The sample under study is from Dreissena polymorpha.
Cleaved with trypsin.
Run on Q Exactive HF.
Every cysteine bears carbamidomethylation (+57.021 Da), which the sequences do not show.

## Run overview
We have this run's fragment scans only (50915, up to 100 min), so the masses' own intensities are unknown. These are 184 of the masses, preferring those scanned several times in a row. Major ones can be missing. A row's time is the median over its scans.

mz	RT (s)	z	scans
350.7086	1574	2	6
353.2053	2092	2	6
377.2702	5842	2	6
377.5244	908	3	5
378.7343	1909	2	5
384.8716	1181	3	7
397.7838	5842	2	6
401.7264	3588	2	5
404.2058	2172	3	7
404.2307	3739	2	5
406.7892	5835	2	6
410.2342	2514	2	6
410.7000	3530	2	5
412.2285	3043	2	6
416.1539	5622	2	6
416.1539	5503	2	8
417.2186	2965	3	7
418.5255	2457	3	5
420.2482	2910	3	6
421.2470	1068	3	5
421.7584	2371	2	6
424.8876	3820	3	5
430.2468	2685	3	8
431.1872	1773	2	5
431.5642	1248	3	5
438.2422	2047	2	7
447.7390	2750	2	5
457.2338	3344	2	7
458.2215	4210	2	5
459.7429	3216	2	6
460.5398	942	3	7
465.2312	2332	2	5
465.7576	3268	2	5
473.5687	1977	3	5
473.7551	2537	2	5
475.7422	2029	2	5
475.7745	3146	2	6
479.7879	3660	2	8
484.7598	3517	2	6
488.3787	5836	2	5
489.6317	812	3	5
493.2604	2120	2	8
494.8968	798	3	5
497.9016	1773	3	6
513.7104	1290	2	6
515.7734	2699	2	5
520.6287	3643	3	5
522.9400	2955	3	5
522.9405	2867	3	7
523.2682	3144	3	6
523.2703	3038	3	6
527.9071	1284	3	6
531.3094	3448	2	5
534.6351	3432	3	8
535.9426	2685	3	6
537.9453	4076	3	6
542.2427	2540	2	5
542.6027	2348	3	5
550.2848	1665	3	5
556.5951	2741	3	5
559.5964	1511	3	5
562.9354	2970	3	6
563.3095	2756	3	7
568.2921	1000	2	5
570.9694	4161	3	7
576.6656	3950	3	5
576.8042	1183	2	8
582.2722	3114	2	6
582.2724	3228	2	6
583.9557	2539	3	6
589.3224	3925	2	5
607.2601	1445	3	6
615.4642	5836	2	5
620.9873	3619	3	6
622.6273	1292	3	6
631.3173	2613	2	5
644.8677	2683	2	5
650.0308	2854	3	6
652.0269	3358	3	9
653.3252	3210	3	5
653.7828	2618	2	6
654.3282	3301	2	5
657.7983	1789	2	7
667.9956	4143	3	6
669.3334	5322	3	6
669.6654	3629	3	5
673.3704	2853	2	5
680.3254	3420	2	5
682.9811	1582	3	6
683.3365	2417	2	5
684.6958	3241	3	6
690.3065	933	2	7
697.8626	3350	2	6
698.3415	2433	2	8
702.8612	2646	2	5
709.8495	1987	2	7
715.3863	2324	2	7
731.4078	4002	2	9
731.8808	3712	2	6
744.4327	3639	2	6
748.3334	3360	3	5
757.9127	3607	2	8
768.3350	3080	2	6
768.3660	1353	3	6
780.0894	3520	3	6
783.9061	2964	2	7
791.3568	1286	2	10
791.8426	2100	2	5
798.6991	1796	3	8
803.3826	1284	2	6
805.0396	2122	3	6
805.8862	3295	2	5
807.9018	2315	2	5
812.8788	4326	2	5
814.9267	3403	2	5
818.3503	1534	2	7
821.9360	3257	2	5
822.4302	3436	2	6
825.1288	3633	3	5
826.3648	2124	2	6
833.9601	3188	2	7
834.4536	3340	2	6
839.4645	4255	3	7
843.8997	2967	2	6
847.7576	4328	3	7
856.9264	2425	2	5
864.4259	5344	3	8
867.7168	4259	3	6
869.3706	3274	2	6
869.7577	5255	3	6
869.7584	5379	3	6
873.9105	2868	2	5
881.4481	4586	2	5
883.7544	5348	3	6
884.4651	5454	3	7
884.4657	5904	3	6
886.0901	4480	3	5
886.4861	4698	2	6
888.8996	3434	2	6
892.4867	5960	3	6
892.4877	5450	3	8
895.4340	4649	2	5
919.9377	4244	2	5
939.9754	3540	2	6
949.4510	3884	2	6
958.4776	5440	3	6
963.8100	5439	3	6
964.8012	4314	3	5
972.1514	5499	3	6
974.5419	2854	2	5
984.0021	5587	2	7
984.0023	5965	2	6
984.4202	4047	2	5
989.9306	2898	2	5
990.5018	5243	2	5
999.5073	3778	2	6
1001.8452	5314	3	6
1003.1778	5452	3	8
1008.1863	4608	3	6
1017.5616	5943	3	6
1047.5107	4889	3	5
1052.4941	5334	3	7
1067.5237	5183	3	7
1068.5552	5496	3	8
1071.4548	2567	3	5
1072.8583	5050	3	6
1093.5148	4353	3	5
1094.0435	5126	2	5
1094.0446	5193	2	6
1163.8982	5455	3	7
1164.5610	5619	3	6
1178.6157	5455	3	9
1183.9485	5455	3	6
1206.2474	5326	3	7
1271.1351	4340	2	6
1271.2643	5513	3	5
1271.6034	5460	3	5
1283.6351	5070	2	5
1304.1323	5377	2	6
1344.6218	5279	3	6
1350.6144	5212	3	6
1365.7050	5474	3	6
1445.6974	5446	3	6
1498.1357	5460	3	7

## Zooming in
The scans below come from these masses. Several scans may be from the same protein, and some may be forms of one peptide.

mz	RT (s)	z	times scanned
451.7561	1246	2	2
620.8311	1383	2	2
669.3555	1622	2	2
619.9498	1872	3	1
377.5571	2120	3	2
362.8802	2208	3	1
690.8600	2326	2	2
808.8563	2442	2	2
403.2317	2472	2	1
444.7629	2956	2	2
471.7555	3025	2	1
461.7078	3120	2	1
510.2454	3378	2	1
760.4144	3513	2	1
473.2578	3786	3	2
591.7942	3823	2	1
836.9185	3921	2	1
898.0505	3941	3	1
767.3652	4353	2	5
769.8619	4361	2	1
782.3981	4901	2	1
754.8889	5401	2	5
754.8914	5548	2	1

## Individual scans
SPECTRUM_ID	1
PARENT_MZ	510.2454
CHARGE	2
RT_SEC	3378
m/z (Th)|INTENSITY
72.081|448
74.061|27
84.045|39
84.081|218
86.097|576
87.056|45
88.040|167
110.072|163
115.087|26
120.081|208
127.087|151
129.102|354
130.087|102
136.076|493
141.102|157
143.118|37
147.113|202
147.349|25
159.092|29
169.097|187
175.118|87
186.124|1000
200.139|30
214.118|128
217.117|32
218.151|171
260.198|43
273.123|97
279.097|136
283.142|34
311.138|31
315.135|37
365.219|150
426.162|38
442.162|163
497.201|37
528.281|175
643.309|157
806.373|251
Suggested sequence: NVYDYFAK
Chance of being right: 99%
Fragment assignments:
186.124 a2
136.076 imm Y
72.081 imm V
129.102 y1-H2O
806.373 y6
84.081 imm K-NH3
120.081 imm F
147.113 y1
528.281 y4
218.151 y2
88.040 imm D
442.162 YDY internal
643.309 y5
365.219 y3
279.097 YD internal
214.118 b2
130.087 y1-NH3
87.056 a1
497.201 DYFA internal
311.138 YF internal
200.139 y2-H2O

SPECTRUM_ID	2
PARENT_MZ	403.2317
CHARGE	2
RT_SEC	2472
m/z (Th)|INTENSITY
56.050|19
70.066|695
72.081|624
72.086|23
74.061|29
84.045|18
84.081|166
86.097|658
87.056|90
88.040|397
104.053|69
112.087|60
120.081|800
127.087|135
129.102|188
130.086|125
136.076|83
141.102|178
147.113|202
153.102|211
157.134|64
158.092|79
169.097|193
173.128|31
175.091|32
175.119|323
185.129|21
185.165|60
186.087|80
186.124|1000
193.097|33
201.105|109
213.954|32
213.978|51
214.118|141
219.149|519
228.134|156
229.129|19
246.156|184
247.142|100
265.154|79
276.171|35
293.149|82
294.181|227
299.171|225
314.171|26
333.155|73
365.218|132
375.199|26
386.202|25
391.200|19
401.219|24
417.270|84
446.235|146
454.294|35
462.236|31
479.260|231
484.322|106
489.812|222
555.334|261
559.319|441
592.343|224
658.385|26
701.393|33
Suggested sequence: FVLAEAR
Chance of being right: 95%
Fragment assignments:
120.081 imm F
86.097 imm L/I
72.081 imm V
219.149 a2
559.319 y5
175.119 y1
246.156 y2
446.235 y4
247.142 b2
158.092 y1-NH3
112.087 imm R-NH3
658.385 y6
375.199 y3
314.171 LAE internal
229.129 y2-NH3
84.045 imm E-H2O

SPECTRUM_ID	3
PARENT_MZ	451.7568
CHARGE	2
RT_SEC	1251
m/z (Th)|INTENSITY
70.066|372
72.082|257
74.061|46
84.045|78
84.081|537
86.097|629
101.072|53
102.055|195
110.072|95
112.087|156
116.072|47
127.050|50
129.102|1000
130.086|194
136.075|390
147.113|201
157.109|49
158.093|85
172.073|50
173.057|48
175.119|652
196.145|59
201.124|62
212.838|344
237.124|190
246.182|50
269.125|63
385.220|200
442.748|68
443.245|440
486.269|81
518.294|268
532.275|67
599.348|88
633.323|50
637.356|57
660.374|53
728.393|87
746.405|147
Suggested sequence: RLDTLER
Chance of being right: 99%
Fragment assignments:
175.119 y1
86.097 imm L/I
443.245 prec-NH3++
518.294 y4
385.220 b3
102.055 imm E
112.087 imm R-NH3
746.405 y6
599.348 b5
728.393 b6
158.093 y1-NH3
486.269 b4
84.045 imm E-H2O
442.748 prec-H2O++
633.323 y5
157.109 y1-H2O
74.061 imm T

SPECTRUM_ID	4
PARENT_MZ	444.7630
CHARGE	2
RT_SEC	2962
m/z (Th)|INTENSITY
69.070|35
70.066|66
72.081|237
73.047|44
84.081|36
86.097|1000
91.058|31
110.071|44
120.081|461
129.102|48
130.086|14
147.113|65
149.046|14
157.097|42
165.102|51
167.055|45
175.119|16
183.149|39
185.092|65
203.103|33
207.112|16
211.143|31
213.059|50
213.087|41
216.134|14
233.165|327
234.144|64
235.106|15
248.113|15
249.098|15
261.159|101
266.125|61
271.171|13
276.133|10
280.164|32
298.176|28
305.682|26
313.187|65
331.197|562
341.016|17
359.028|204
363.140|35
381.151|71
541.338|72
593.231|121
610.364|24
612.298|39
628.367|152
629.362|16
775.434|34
Suggested sequence: IFSPLPSK
Chance of being right: 99%
Fragment assignments:
86.097 imm L/I
331.197 y3
120.081 imm F
233.165 a2
628.367 y6
261.159 b2
541.338 y5
70.066 imm P
147.113 y1
313.187 y3-H2O
185.092 SP internal
234.144 y2
129.102 y1-H2O
157.097 SP-CO internal
183.149 PL-CO internal
84.081 imm K-NH3
775.434 y7
280.164 SPL-H2O internal
211.143 PL internal
298.176 SPL internal
305.682 y6-H2O++
207.112 FS-CO internal
235.106 FS internal
130.086 y1-NH3
216.134 y2-H2O
271.171 y5++

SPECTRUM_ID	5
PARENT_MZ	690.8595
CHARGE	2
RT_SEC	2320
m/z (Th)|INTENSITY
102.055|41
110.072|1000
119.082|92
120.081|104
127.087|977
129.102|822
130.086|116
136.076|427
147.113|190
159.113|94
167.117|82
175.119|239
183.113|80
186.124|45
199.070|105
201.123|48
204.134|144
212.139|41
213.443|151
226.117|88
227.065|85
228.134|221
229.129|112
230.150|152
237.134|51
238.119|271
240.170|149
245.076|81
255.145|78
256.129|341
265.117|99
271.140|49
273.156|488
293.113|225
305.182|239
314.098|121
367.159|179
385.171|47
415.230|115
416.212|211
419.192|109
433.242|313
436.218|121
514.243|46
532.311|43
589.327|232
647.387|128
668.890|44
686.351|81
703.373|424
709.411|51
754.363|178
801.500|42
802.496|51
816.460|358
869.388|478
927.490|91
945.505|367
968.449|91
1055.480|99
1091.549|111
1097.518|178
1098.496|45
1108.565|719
Suggested sequence: TK[+43.0058]YELNGVQTGK
Chance of being right: 90%
Fragment assignments:
129.102 y1-H2O
1108.565 y10
273.156 b2
136.076 imm Y
703.373 y7
945.505 y9
816.460 y8
256.129 b2-NH3
433.242 y4
305.182 y3
589.327 y6
293.113 YE internal
228.134 LN internal
416.212 y4-NH3
147.113 y1
204.134 y2
436.218 b3
130.086 y1-NH3
415.230 y4-H2O
1091.549 y10-NH3
419.192 b3-NH3
265.117 YE-CO internal
927.490 y9-H2O
686.351 y7-NH3
255.145 b2-H2O
271.140 NGV internal
186.124 y2-H2O
532.311 y5
102.055 imm E

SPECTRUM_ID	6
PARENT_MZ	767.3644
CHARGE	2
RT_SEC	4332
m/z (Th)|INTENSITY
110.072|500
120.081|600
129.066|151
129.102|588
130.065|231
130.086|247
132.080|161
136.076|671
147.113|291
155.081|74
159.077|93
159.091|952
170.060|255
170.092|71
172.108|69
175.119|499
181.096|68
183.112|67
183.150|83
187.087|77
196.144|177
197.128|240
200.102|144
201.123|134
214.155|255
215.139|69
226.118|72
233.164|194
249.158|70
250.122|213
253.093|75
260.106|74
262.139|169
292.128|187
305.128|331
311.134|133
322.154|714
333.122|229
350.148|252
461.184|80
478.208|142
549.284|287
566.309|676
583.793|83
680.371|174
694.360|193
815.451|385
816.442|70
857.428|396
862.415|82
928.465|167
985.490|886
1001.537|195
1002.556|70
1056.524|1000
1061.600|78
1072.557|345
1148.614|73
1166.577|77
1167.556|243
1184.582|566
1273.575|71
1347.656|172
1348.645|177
Suggested sequence: not identified

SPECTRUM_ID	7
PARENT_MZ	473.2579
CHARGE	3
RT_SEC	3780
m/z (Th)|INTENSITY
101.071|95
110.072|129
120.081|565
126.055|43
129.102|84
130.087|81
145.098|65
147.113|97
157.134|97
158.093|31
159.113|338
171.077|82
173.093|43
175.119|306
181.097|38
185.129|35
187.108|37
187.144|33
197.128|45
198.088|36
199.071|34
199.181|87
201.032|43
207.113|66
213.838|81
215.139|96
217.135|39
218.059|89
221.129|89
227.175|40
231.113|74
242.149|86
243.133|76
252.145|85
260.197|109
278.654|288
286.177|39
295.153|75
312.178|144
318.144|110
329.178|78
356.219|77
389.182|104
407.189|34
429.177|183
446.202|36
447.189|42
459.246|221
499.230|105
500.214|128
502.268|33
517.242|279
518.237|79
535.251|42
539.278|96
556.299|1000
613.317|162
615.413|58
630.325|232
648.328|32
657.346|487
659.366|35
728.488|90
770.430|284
Suggested sequence: QSFTAIITPFHR
Chance of being right: 99%
Fragment assignments:
556.299 y4
120.081 imm F
657.346 y5
175.119 y1
278.654 y4++
770.430 y6
517.242 b5-H2O
630.325 b6-H2O
459.246 y3
613.317 b11-H2O++
312.178 y2
110.072 imm H
157.134 AI-CO internal
215.139 IT internal
539.278 y4-NH3
101.071 a1
199.181 II-CO internal
329.178 y5++
295.153 y2-NH3
145.098 TA-CO internal
197.128 IT-H2O internal
173.093 TA internal
447.189 b4-NH3
535.251 b5
227.175 II internal
286.177 TAI internal
198.088 b2-H2O
446.202 b4-H2O
185.129 AI internal
199.071 b2-NH3
187.144 IT-CO internal
158.093 y1-NH3

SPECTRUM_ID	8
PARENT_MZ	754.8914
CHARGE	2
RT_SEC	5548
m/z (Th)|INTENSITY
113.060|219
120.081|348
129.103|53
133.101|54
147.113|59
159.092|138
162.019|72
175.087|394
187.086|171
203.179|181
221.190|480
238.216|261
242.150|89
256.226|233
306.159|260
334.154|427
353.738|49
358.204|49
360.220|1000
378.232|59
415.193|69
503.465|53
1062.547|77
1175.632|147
Suggested sequence: FWLDFTDLLNPK
Chance of being right: 90%
Fragment assignments:
334.154 b2
120.081 imm F
306.159 a2
1175.632 y10
159.092 imm W
1062.547 y9
147.113 y1
129.103 y1-H2O
358.204 y3

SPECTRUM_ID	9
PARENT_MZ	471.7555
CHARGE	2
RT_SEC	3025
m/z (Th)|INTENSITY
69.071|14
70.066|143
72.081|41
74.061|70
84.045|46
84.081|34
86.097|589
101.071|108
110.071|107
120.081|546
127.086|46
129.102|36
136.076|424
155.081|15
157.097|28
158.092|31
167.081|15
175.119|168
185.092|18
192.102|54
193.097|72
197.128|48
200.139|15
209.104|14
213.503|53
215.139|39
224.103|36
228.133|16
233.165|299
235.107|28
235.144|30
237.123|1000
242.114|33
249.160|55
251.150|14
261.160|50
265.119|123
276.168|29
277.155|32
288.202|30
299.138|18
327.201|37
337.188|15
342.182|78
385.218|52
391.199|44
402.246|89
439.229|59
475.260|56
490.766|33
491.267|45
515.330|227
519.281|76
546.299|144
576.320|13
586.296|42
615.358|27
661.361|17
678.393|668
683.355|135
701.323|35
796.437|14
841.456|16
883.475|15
Suggested sequence: TYYINLR
Chance of being right: 99%
Fragment assignments:
237.123 a2
678.393 y5
86.097 imm L/I
136.076 imm Y
515.330 y4
175.119 y1
265.119 b2
402.246 y3
74.061 a1
249.160 YI-CO internal
385.218 y3-NH3
391.199 YIN internal
277.155 YI internal
158.092 y1-NH3
288.202 y2
661.361 y5-NH3
228.133 IN internal
841.456 y6
200.139 IN-CO internal

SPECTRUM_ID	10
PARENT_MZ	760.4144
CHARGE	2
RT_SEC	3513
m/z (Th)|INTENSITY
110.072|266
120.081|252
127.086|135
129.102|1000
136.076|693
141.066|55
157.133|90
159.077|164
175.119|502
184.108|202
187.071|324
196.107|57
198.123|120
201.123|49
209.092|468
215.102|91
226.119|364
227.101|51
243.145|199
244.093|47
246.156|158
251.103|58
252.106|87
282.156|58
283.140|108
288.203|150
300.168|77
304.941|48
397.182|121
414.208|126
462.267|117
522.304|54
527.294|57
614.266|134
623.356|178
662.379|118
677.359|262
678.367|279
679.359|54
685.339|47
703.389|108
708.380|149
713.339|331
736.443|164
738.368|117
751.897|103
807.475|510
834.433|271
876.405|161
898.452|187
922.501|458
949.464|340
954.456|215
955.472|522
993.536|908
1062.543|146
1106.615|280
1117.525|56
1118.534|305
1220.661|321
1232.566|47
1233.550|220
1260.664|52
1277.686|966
Suggested sequence: NKGNLADAITYIAR
Chance of being right: 99%
Fragment assignments:
1277.686 y12
993.536 y9
136.076 imm Y
807.475 y7
175.119 y1
922.501 y8
226.119 b2-NH3
187.071 AD internal
1220.661 y11
1106.615 y10
243.145 b2
623.356 y5
159.077 AD-CO internal
736.443 y6
246.156 y2
414.208 b4
397.182 b4-NH3
283.140 b3-NH3
703.389 y13++
751.897 prec-NH3++
300.168 b3
282.156 b3-H2O
527.294 b5
522.304 y4
1260.664 y12-NH3

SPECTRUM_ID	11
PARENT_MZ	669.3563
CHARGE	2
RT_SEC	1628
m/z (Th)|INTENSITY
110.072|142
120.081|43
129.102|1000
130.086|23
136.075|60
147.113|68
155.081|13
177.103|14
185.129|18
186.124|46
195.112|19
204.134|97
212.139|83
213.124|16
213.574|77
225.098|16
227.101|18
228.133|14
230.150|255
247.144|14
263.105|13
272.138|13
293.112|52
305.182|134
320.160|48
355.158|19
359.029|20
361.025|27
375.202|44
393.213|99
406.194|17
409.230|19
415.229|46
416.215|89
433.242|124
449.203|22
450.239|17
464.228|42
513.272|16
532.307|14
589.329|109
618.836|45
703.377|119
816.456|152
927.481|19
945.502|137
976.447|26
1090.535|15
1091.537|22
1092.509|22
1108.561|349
Against scan 5, this peptide measures about 43.01 Da lighter. The peaks in common include scan 5's y3, y4, y5, y6, y7, y8, y9 and y10. Shifted by that mass: that scan's b2 to 230.150, b3 to 393.213.
Suggested sequence: TKYELNGVQTGK
Chance of being right: 99%
Fragment assignments:
129.102 y1-H2O
1108.561 y10
230.150 b2
816.456 y8
945.502 y9
305.182 y3
433.242 y4
703.377 y7
589.329 y6
393.213 b3
204.134 y2
416.215 y4-NH3
212.139 b2-H2O
147.113 y1
136.075 imm Y
293.112 YE internal
186.124 y2-H2O
415.229 y4-H2O
618.836 y11++
130.086 y1-NH3
1091.537 y10-NH3
927.481 y9-H2O
406.194 YEL internal
213.124 b2-NH3
532.307 y5
228.133 LN internal

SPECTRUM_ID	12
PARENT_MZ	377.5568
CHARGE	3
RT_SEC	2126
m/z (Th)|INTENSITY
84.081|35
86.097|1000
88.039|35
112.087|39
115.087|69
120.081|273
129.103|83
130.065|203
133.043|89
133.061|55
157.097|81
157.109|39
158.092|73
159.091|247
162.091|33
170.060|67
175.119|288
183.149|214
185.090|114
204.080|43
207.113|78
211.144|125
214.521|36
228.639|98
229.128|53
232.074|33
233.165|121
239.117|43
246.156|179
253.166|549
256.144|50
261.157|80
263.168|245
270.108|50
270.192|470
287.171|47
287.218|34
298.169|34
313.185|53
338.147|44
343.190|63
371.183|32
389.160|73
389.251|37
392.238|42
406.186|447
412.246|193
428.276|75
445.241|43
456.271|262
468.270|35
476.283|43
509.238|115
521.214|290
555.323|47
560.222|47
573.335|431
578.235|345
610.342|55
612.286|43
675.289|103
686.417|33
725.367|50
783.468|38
Compared with scan 4, this peptide measures about 242.14 Da heavier. The peaks in common include that scan's b2. Moved by the same mass, divided by the ion's charge: scan 4's y1 to 389.251 (y4 here), y2 to 476.283 (y5 here), y3 to 573.335 (y6 here), y5 to 783.468 (y8 here), y5++ to 392.238 (y8++ here).
Suggested sequence: IFSPLPSKGGK
Chance of being right: 99%
Fragment assignments:
86.097 imm L/I
573.335 y6
120.081 imm F
233.165 a2
129.103 y1-H2O
261.157 b2
313.185 PSK internal
555.323 y6-H2O
287.171 y6++
445.241 b4
476.283 y5
392.238 y8++
783.468 y8
389.251 y4
84.081 imm K-NH3
686.417 y7

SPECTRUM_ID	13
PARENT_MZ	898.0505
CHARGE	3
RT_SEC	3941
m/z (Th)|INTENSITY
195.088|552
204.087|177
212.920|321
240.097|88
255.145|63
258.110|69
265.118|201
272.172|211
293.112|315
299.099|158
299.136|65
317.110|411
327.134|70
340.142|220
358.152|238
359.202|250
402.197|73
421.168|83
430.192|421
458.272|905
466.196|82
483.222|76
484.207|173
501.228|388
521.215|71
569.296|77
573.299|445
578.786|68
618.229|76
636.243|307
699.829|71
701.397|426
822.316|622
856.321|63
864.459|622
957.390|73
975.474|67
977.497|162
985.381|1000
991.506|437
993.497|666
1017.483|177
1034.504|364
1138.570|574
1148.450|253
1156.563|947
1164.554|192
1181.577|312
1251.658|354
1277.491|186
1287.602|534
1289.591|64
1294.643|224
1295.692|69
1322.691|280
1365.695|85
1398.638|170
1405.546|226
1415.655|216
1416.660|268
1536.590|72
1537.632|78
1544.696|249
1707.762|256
Suggested sequence: HGYYDWYYEQMYEYKDVSPR
Chance of being right: 99%
Fragment assignments:
985.381 b7
1156.563 y9
458.272 y4
993.497 y8
864.459 y7
822.316 b6
195.088 b2
1287.602 y10
573.299 y5
701.397 y6
293.112 YE internal
636.243 b5
1416.660 y11 isotope
1707.762 y13
1148.450 b8
359.202 y3
1544.696 y12
358.152 b3
1405.546 b10
340.142 b3-H2O
1415.655 y11
272.172 y2
265.118 YE-CO internal
1277.491 b9
1398.638 y11-NH3
240.097 EQ-H2O internal
618.229 b5-H2O
957.390 a7
1536.590 b11
699.829 y11-NH3++
521.215 b4
327.134 YY internal
258.110 EQ internal
578.786 y9++
255.145 y2-NH3

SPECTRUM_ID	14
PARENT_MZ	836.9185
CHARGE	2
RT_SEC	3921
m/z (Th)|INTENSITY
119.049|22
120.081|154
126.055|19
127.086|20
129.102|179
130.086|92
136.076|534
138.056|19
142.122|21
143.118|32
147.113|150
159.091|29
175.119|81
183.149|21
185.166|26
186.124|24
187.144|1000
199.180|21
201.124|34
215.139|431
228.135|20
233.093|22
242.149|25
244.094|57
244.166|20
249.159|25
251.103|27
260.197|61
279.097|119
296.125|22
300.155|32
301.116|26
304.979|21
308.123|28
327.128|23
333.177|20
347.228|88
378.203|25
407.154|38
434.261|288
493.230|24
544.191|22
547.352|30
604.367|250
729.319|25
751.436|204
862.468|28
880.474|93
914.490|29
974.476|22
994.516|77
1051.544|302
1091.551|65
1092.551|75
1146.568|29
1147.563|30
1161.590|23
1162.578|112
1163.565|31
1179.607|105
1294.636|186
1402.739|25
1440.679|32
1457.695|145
Suggested sequence: TLYDQGNEFGISSIK as its M+1 isotope
Chance of being right: 99%
Fragment assignments:
187.144 a2
136.076 imm Y
215.139 b2
1051.544 y10
434.261 y4
604.367 y6
751.436 y7
1294.636 y12
129.102 y1-H2O
120.081 imm F
147.113 y1
1457.695 y13
279.097 YD internal
1162.578 y11-NH3
1179.607 y11
880.474 y8
130.086 y1-NH3
347.228 y3
994.516 y9
260.197 y2
244.094 DQ internal
407.154 YDQ internal
201.124 IS internal
1440.679 y13-NH3
862.468 y8-H2O
251.103 YD-CO internal
301.116 DQG internal
378.203 b3
493.230 b4
1161.590 y11-H2O

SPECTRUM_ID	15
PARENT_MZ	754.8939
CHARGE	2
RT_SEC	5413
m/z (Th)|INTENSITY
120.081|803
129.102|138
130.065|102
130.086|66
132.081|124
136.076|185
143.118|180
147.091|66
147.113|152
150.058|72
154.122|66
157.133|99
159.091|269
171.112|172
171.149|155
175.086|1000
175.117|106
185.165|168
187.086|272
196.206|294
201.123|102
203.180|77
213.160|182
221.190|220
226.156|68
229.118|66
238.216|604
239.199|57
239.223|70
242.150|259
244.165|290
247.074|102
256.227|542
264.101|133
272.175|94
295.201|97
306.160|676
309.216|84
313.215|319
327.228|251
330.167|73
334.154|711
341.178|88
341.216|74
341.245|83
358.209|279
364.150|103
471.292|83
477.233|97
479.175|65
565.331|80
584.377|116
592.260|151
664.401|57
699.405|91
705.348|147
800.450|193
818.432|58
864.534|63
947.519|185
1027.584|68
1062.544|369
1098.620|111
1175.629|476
Same precursor as scan 8, but 2 min earlier. The peaks in common include scan 8's b2, y1, y3, y9 and y10.
Suggested sequence: FWLDFTDLLNPK
Chance of being right: 99%
Fragment assignments:
120.081 imm F
334.154 b2
306.160 a2
1175.629 y10
1062.544 y9
244.165 y2
358.209 y3
159.091 imm W
800.450 y7
947.519 y8
147.113 y1
129.102 y1-H2O
584.377 y5
364.150 DFT internal
477.233 LDFT internal
699.405 y6
341.178 y3-NH3
471.292 y4
341.216 LLN internal
330.167 TDL internal
226.156 y2-H2O
130.086 y1-NH3
479.175 DFTD internal

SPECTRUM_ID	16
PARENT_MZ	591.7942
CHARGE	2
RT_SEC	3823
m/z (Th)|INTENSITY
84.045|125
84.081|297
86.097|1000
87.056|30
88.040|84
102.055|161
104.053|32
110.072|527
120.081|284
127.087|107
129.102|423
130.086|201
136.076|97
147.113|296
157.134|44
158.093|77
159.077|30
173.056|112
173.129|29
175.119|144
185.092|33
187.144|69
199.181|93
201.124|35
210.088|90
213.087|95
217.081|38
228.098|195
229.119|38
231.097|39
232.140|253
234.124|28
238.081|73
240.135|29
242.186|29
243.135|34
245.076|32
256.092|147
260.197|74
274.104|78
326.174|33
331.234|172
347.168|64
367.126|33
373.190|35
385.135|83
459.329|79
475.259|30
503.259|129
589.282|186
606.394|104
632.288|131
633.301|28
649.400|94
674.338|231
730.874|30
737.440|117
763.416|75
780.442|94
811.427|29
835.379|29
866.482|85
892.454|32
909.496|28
Suggested sequence: DGTEMFK[+43.0058]ALK
Chance of being right: 40%
Other possibilities: another sequence or form [60%]
Fragment assignments:
86.097 imm L/I
129.102 y1-H2O
84.081 imm K-NH3
147.113 y1
120.081 imm F
130.086 y1-NH3
331.234 y3
102.055 imm E
256.092 b3-H2O
84.045 imm E-H2O
173.056 b2
780.442 y6
649.400 y5
88.040 a1
385.135 b4-H2O
274.104 b3
763.416 y6-NH3
260.197 y2
104.053 imm M
892.454 y7-NH3
242.186 y2-H2O
909.496 y7

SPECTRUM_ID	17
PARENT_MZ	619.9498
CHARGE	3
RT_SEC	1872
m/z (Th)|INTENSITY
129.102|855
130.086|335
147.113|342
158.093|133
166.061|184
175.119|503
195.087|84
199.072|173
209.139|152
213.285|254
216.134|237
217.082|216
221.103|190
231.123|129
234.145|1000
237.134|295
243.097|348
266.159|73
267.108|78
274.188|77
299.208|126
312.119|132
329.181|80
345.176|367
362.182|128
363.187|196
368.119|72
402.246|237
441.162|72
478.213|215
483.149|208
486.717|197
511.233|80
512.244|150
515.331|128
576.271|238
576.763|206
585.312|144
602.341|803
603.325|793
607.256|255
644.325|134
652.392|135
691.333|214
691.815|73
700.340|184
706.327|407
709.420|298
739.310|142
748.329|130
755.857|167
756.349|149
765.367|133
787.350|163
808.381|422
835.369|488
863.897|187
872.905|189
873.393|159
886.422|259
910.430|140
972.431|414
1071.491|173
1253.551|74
Suggested sequence: unassigned

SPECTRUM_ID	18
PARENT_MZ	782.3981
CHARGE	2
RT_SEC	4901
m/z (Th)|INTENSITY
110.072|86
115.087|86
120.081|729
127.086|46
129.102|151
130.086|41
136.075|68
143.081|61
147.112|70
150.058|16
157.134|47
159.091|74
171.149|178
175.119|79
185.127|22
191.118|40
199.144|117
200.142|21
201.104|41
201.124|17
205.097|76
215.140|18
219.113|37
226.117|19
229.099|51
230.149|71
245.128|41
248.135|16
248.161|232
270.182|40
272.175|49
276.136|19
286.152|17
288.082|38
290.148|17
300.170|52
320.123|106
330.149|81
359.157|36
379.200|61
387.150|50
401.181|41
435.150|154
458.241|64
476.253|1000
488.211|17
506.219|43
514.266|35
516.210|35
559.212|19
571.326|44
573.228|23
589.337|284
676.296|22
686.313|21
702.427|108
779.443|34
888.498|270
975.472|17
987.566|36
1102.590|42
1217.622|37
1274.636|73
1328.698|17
Suggested sequence: AAFGDDVWILPMTK
Chance of being right: 99%
Fragment assignments:
476.253 y4
120.081 imm F
589.337 y5
888.498 y7
248.161 y2
435.150 FGDD internal
129.102 y1-H2O
702.427 y6
320.123 FGD internal
115.087 a2
330.149 PMT internal
205.097 FG internal
159.091 imm W
1274.636 y11
230.149 y2-H2O
147.112 y1
458.241 y4-H2O
143.081 b2
379.200 y3
300.170 WI internal
229.099 PM internal
387.150 GDDV internal
272.175 WI-CO internal
571.326 y5-H2O
1102.590 y9
401.181 DVW internal
201.104 PM-CO internal
130.086 y1-NH3
191.118 AF-CO internal
288.082 GDD internal
219.113 AF internal
1217.622 y10
987.566 y8
514.266 DVWI internal
516.210 DDVW internal
676.296 b7
276.136 AFG internal
559.212 b6-H2O
286.152 VW internal
290.148 b3

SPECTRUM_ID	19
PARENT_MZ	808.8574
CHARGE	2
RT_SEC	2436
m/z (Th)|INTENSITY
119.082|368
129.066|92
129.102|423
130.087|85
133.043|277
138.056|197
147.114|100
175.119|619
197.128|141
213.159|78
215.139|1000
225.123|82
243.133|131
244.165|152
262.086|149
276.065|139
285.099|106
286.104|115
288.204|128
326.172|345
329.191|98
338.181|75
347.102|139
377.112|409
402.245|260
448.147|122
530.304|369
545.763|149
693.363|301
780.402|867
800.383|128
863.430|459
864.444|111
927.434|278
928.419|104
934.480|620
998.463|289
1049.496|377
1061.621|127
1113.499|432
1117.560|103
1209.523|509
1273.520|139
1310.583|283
Suggested sequence: EITCDAM[+15.9949]SYQNIR
Chance of being right: 99%
Fragment assignments:
215.139 a2
780.402 y6
175.119 y1
1209.523 y10-CH4SO
863.430 y7-CH4SO
1113.499 y9
377.112 TCD internal
1049.496 y9-CH4SO
530.304 y4
326.172 b3-H2O
693.363 y5
998.463 y8
1310.583 y11-CH4SO
927.434 y7
133.043 imm C(cam)
402.245 y3
262.086 TC internal
276.065 CD internal
1273.520 y10
347.102 CDA internal
243.133 b2
288.204 y2
448.147 TCDA internal
225.123 b2-H2O

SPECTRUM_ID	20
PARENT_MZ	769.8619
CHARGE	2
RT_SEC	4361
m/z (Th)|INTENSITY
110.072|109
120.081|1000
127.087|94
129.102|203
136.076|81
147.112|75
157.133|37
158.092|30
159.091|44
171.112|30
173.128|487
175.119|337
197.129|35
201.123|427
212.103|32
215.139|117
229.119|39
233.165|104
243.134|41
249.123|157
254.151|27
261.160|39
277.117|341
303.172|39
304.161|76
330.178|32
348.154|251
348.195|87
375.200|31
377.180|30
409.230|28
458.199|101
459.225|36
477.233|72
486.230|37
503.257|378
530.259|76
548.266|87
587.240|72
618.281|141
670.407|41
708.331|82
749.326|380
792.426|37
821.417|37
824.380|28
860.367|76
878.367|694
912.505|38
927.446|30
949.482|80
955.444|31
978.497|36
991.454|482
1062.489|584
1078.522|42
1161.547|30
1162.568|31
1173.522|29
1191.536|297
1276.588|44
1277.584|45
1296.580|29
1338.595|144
Suggested sequence: SLFEAIEMDQAER
Chance of being right: 99%
Fragment assignments:
120.081 imm F
878.367 y7
1062.489 y9
173.128 a2
991.454 y8
201.123 b2
749.326 y6
503.257 y4
277.117 FE internal
175.119 y1
1191.536 y10
348.154 FEA internal
249.123 FE-CO internal
1338.595 y11
618.281 y5
215.139 IE-CO internal
233.165 LF-CO internal
348.195 b3
548.266 b5
530.259 b5-H2O
304.161 y2
860.367 y7-H2O
477.233 b4
243.134 IE internal
261.160 LF internal
486.230 y4-NH3
459.225 b4-H2O
330.178 b3-H2O
375.200 y3
158.092 y1-NH3
1173.522 y10-H2O

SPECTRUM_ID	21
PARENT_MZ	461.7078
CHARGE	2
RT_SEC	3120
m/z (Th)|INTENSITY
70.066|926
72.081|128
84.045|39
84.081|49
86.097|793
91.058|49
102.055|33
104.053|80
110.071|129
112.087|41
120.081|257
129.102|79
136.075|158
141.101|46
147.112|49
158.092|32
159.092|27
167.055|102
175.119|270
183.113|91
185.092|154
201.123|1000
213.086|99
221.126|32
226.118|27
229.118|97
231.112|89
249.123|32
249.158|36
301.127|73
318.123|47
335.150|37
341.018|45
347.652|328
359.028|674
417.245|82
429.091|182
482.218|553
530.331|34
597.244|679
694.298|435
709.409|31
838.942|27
Suggested sequence: DLPDFCR
Chance of being right: 98%
Fragment assignments:
201.123 a2
70.066 imm P
86.097 imm L/I
597.244 y4
482.218 y3
694.298 y5
347.652 y5++
175.119 y1
120.081 imm F
185.092 PD-CO internal
213.086 PD internal
229.118 b2
318.123 y2-NH3
112.087 imm R-NH3
335.150 y2
158.092 y1-NH3

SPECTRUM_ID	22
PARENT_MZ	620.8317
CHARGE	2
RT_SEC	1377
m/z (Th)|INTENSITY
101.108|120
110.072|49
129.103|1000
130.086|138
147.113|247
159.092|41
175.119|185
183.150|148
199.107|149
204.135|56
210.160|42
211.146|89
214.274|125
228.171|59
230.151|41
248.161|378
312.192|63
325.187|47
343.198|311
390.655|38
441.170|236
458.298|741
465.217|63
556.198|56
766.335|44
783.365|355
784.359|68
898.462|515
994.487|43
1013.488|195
Suggested sequence: KVDPNNDPLTK
Chance of being right: 99%
Fragment assignments:
129.103 y1-H2O
458.298 y4
898.462 y8
248.161 y2
783.365 b7
343.198 b3
147.113 y1
441.170 DPNN internal
1013.488 y9
130.086 y1-NH3
101.108 a1
211.146 b2-NH3
312.192 PLT internal
228.171 b2
325.187 b3-H2O
766.335 b7-NH3
210.160 b2-H2O
230.151 y2-H2O

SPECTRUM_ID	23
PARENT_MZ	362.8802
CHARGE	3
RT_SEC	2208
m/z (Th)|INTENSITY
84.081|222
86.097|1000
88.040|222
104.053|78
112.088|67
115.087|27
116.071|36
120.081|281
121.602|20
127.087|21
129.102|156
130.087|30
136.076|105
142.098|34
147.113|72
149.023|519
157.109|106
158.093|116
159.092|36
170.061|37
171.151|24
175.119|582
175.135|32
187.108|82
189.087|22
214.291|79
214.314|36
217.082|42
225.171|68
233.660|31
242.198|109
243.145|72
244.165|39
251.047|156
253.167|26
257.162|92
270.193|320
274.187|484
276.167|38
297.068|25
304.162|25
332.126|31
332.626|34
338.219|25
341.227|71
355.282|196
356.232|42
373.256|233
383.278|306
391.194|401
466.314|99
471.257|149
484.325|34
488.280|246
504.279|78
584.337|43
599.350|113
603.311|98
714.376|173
Suggested sequence: RLLTDDVVR
Chance of being right: 99%
Fragment assignments:
86.097 imm L/I
175.119 y1
274.187 y2
270.193 b2
383.278 b3
488.280 y4
373.256 y3
88.040 imm D
355.282 a3
714.376 b6
471.257 y4-NH3
158.093 y1-NH3
599.350 b5
242.198 a2
157.109 y1-H2O
466.314 b4-H2O
603.311 y5
257.162 y2-NH3
112.088 imm R-NH3
217.082 TD internal
356.232 y3-NH3
484.325 b4
233.660 b4-H2O++
253.167 b2-NH3
189.087 TD-CO internal
127.087 b2-NH3++

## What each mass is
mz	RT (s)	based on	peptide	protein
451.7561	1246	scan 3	RLDTLER	Uncharacterized protein (A0A9D4DKA0)
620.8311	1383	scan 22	KVDPNNDPLTK	4-hydroxyphenylpyruvate dioxygenase (A0A9D4LGE7)
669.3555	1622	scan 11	TKYELNGVQTGK	Cystatin domain-containing protein (A0A9D4CI23)
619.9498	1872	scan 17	unknown	-
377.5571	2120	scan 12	IFSPLPSKGGK	Cystatin domain-containing protein (A0A9D4CI23)
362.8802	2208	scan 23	RLLTDDVVR	Uncharacterized protein (A0A9D4I114)
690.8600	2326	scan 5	TK[+43.0058]YELNGVQTGK	Cystatin domain-containing protein (A0A9D4CI23)
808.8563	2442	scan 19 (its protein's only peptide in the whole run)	EITCDAM[+15.9949]SYQNIR	Uncharacterized protein (A0A9D4FLF5) (rests on one peptide)
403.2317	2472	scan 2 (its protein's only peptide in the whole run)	FVLAEAR	Uncharacterized protein (A0A9D4RQ45) (rests on one peptide)
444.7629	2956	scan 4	IFSPLPSK	Cystatin domain-containing protein (A0A9D4CI23)
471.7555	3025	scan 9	TYYINLR	4-hydroxyphenylpyruvate dioxygenase (A0A9D4LGE7)
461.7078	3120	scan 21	DLPDFCR	DJ-1/PfpI domain-containing protein (A0A9D4DUK1)
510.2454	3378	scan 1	NVYDYFAK	Uncharacterized protein (A0A9D4LA15)
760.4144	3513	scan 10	NKGNLADAITYIAR	Uncharacterized protein (A0A9D4I114)
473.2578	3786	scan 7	QSFTAIITPFHR	Uncharacterized protein (A0A9D4E1G3)
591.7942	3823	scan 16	DGTEMFK[+43.0058]ALK (only a guess)	Cystatin domain-containing protein (A0A9D4CI23), if the peptide is right
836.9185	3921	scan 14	TLYDQGNEFGISSIK as its M+1 isotope	NodB homology domain-containing protein (A0A9D3YNE7)
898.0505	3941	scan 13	HGYYDWYYEQMYEYKDVSPR	C-type lectin domain-containing protein (A0A9D4R706)
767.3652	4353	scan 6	unknown	-
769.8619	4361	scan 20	SLFEAIEMDQAER	4-hydroxyphenylpyruvate dioxygenase (A0A9D4LGE7)
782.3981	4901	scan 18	AAFGDDVWILPMTK	NodB homology domain-containing protein (A0A9D3YNE7)
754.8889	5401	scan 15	FWLDFTDLLNPK	C-type lectin domain-containing protein (A0A9D4R706)
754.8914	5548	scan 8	FWLDFTDLLNPK	C-type lectin domain-containing protein (A0A9D4R706)

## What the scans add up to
- Scans 4, 5, 11 and 12: 3 peptides of Cystatin domain-containing protein (DPMN_051146, A0A9D4CI23). These scans cover residues 74-96 of its 105 residues. Scan 16 may belong here too.
- Scans 8, 13 and 15: 2 peptides of C-type lectin domain-containing protein (DPMN_099164, A0A9D4R706). These scans cover residues 86-97 and 177-196 of its 200 residues.
- Scans 9, 20 and 22: 3 peptides of 4-hydroxyphenylpyruvate dioxygenase (DPMN_100231, A0A9D4LGE7). These scans cover residues 163-173, 296-302 and 368-380 of its 383 residues.
- Scans 10 and 23: 2 peptides of Uncharacterized protein (DPMN_045065, A0A9D4I114). These scans cover residues 169-177 and 193-206 of its 223 residues.
- Scans 14 and 18: 2 peptides of NodB homology domain-containing protein (DPMN_078222, A0A9D3YNE7). These scans cover residues 99-113 and 291-304 of its 327 residues.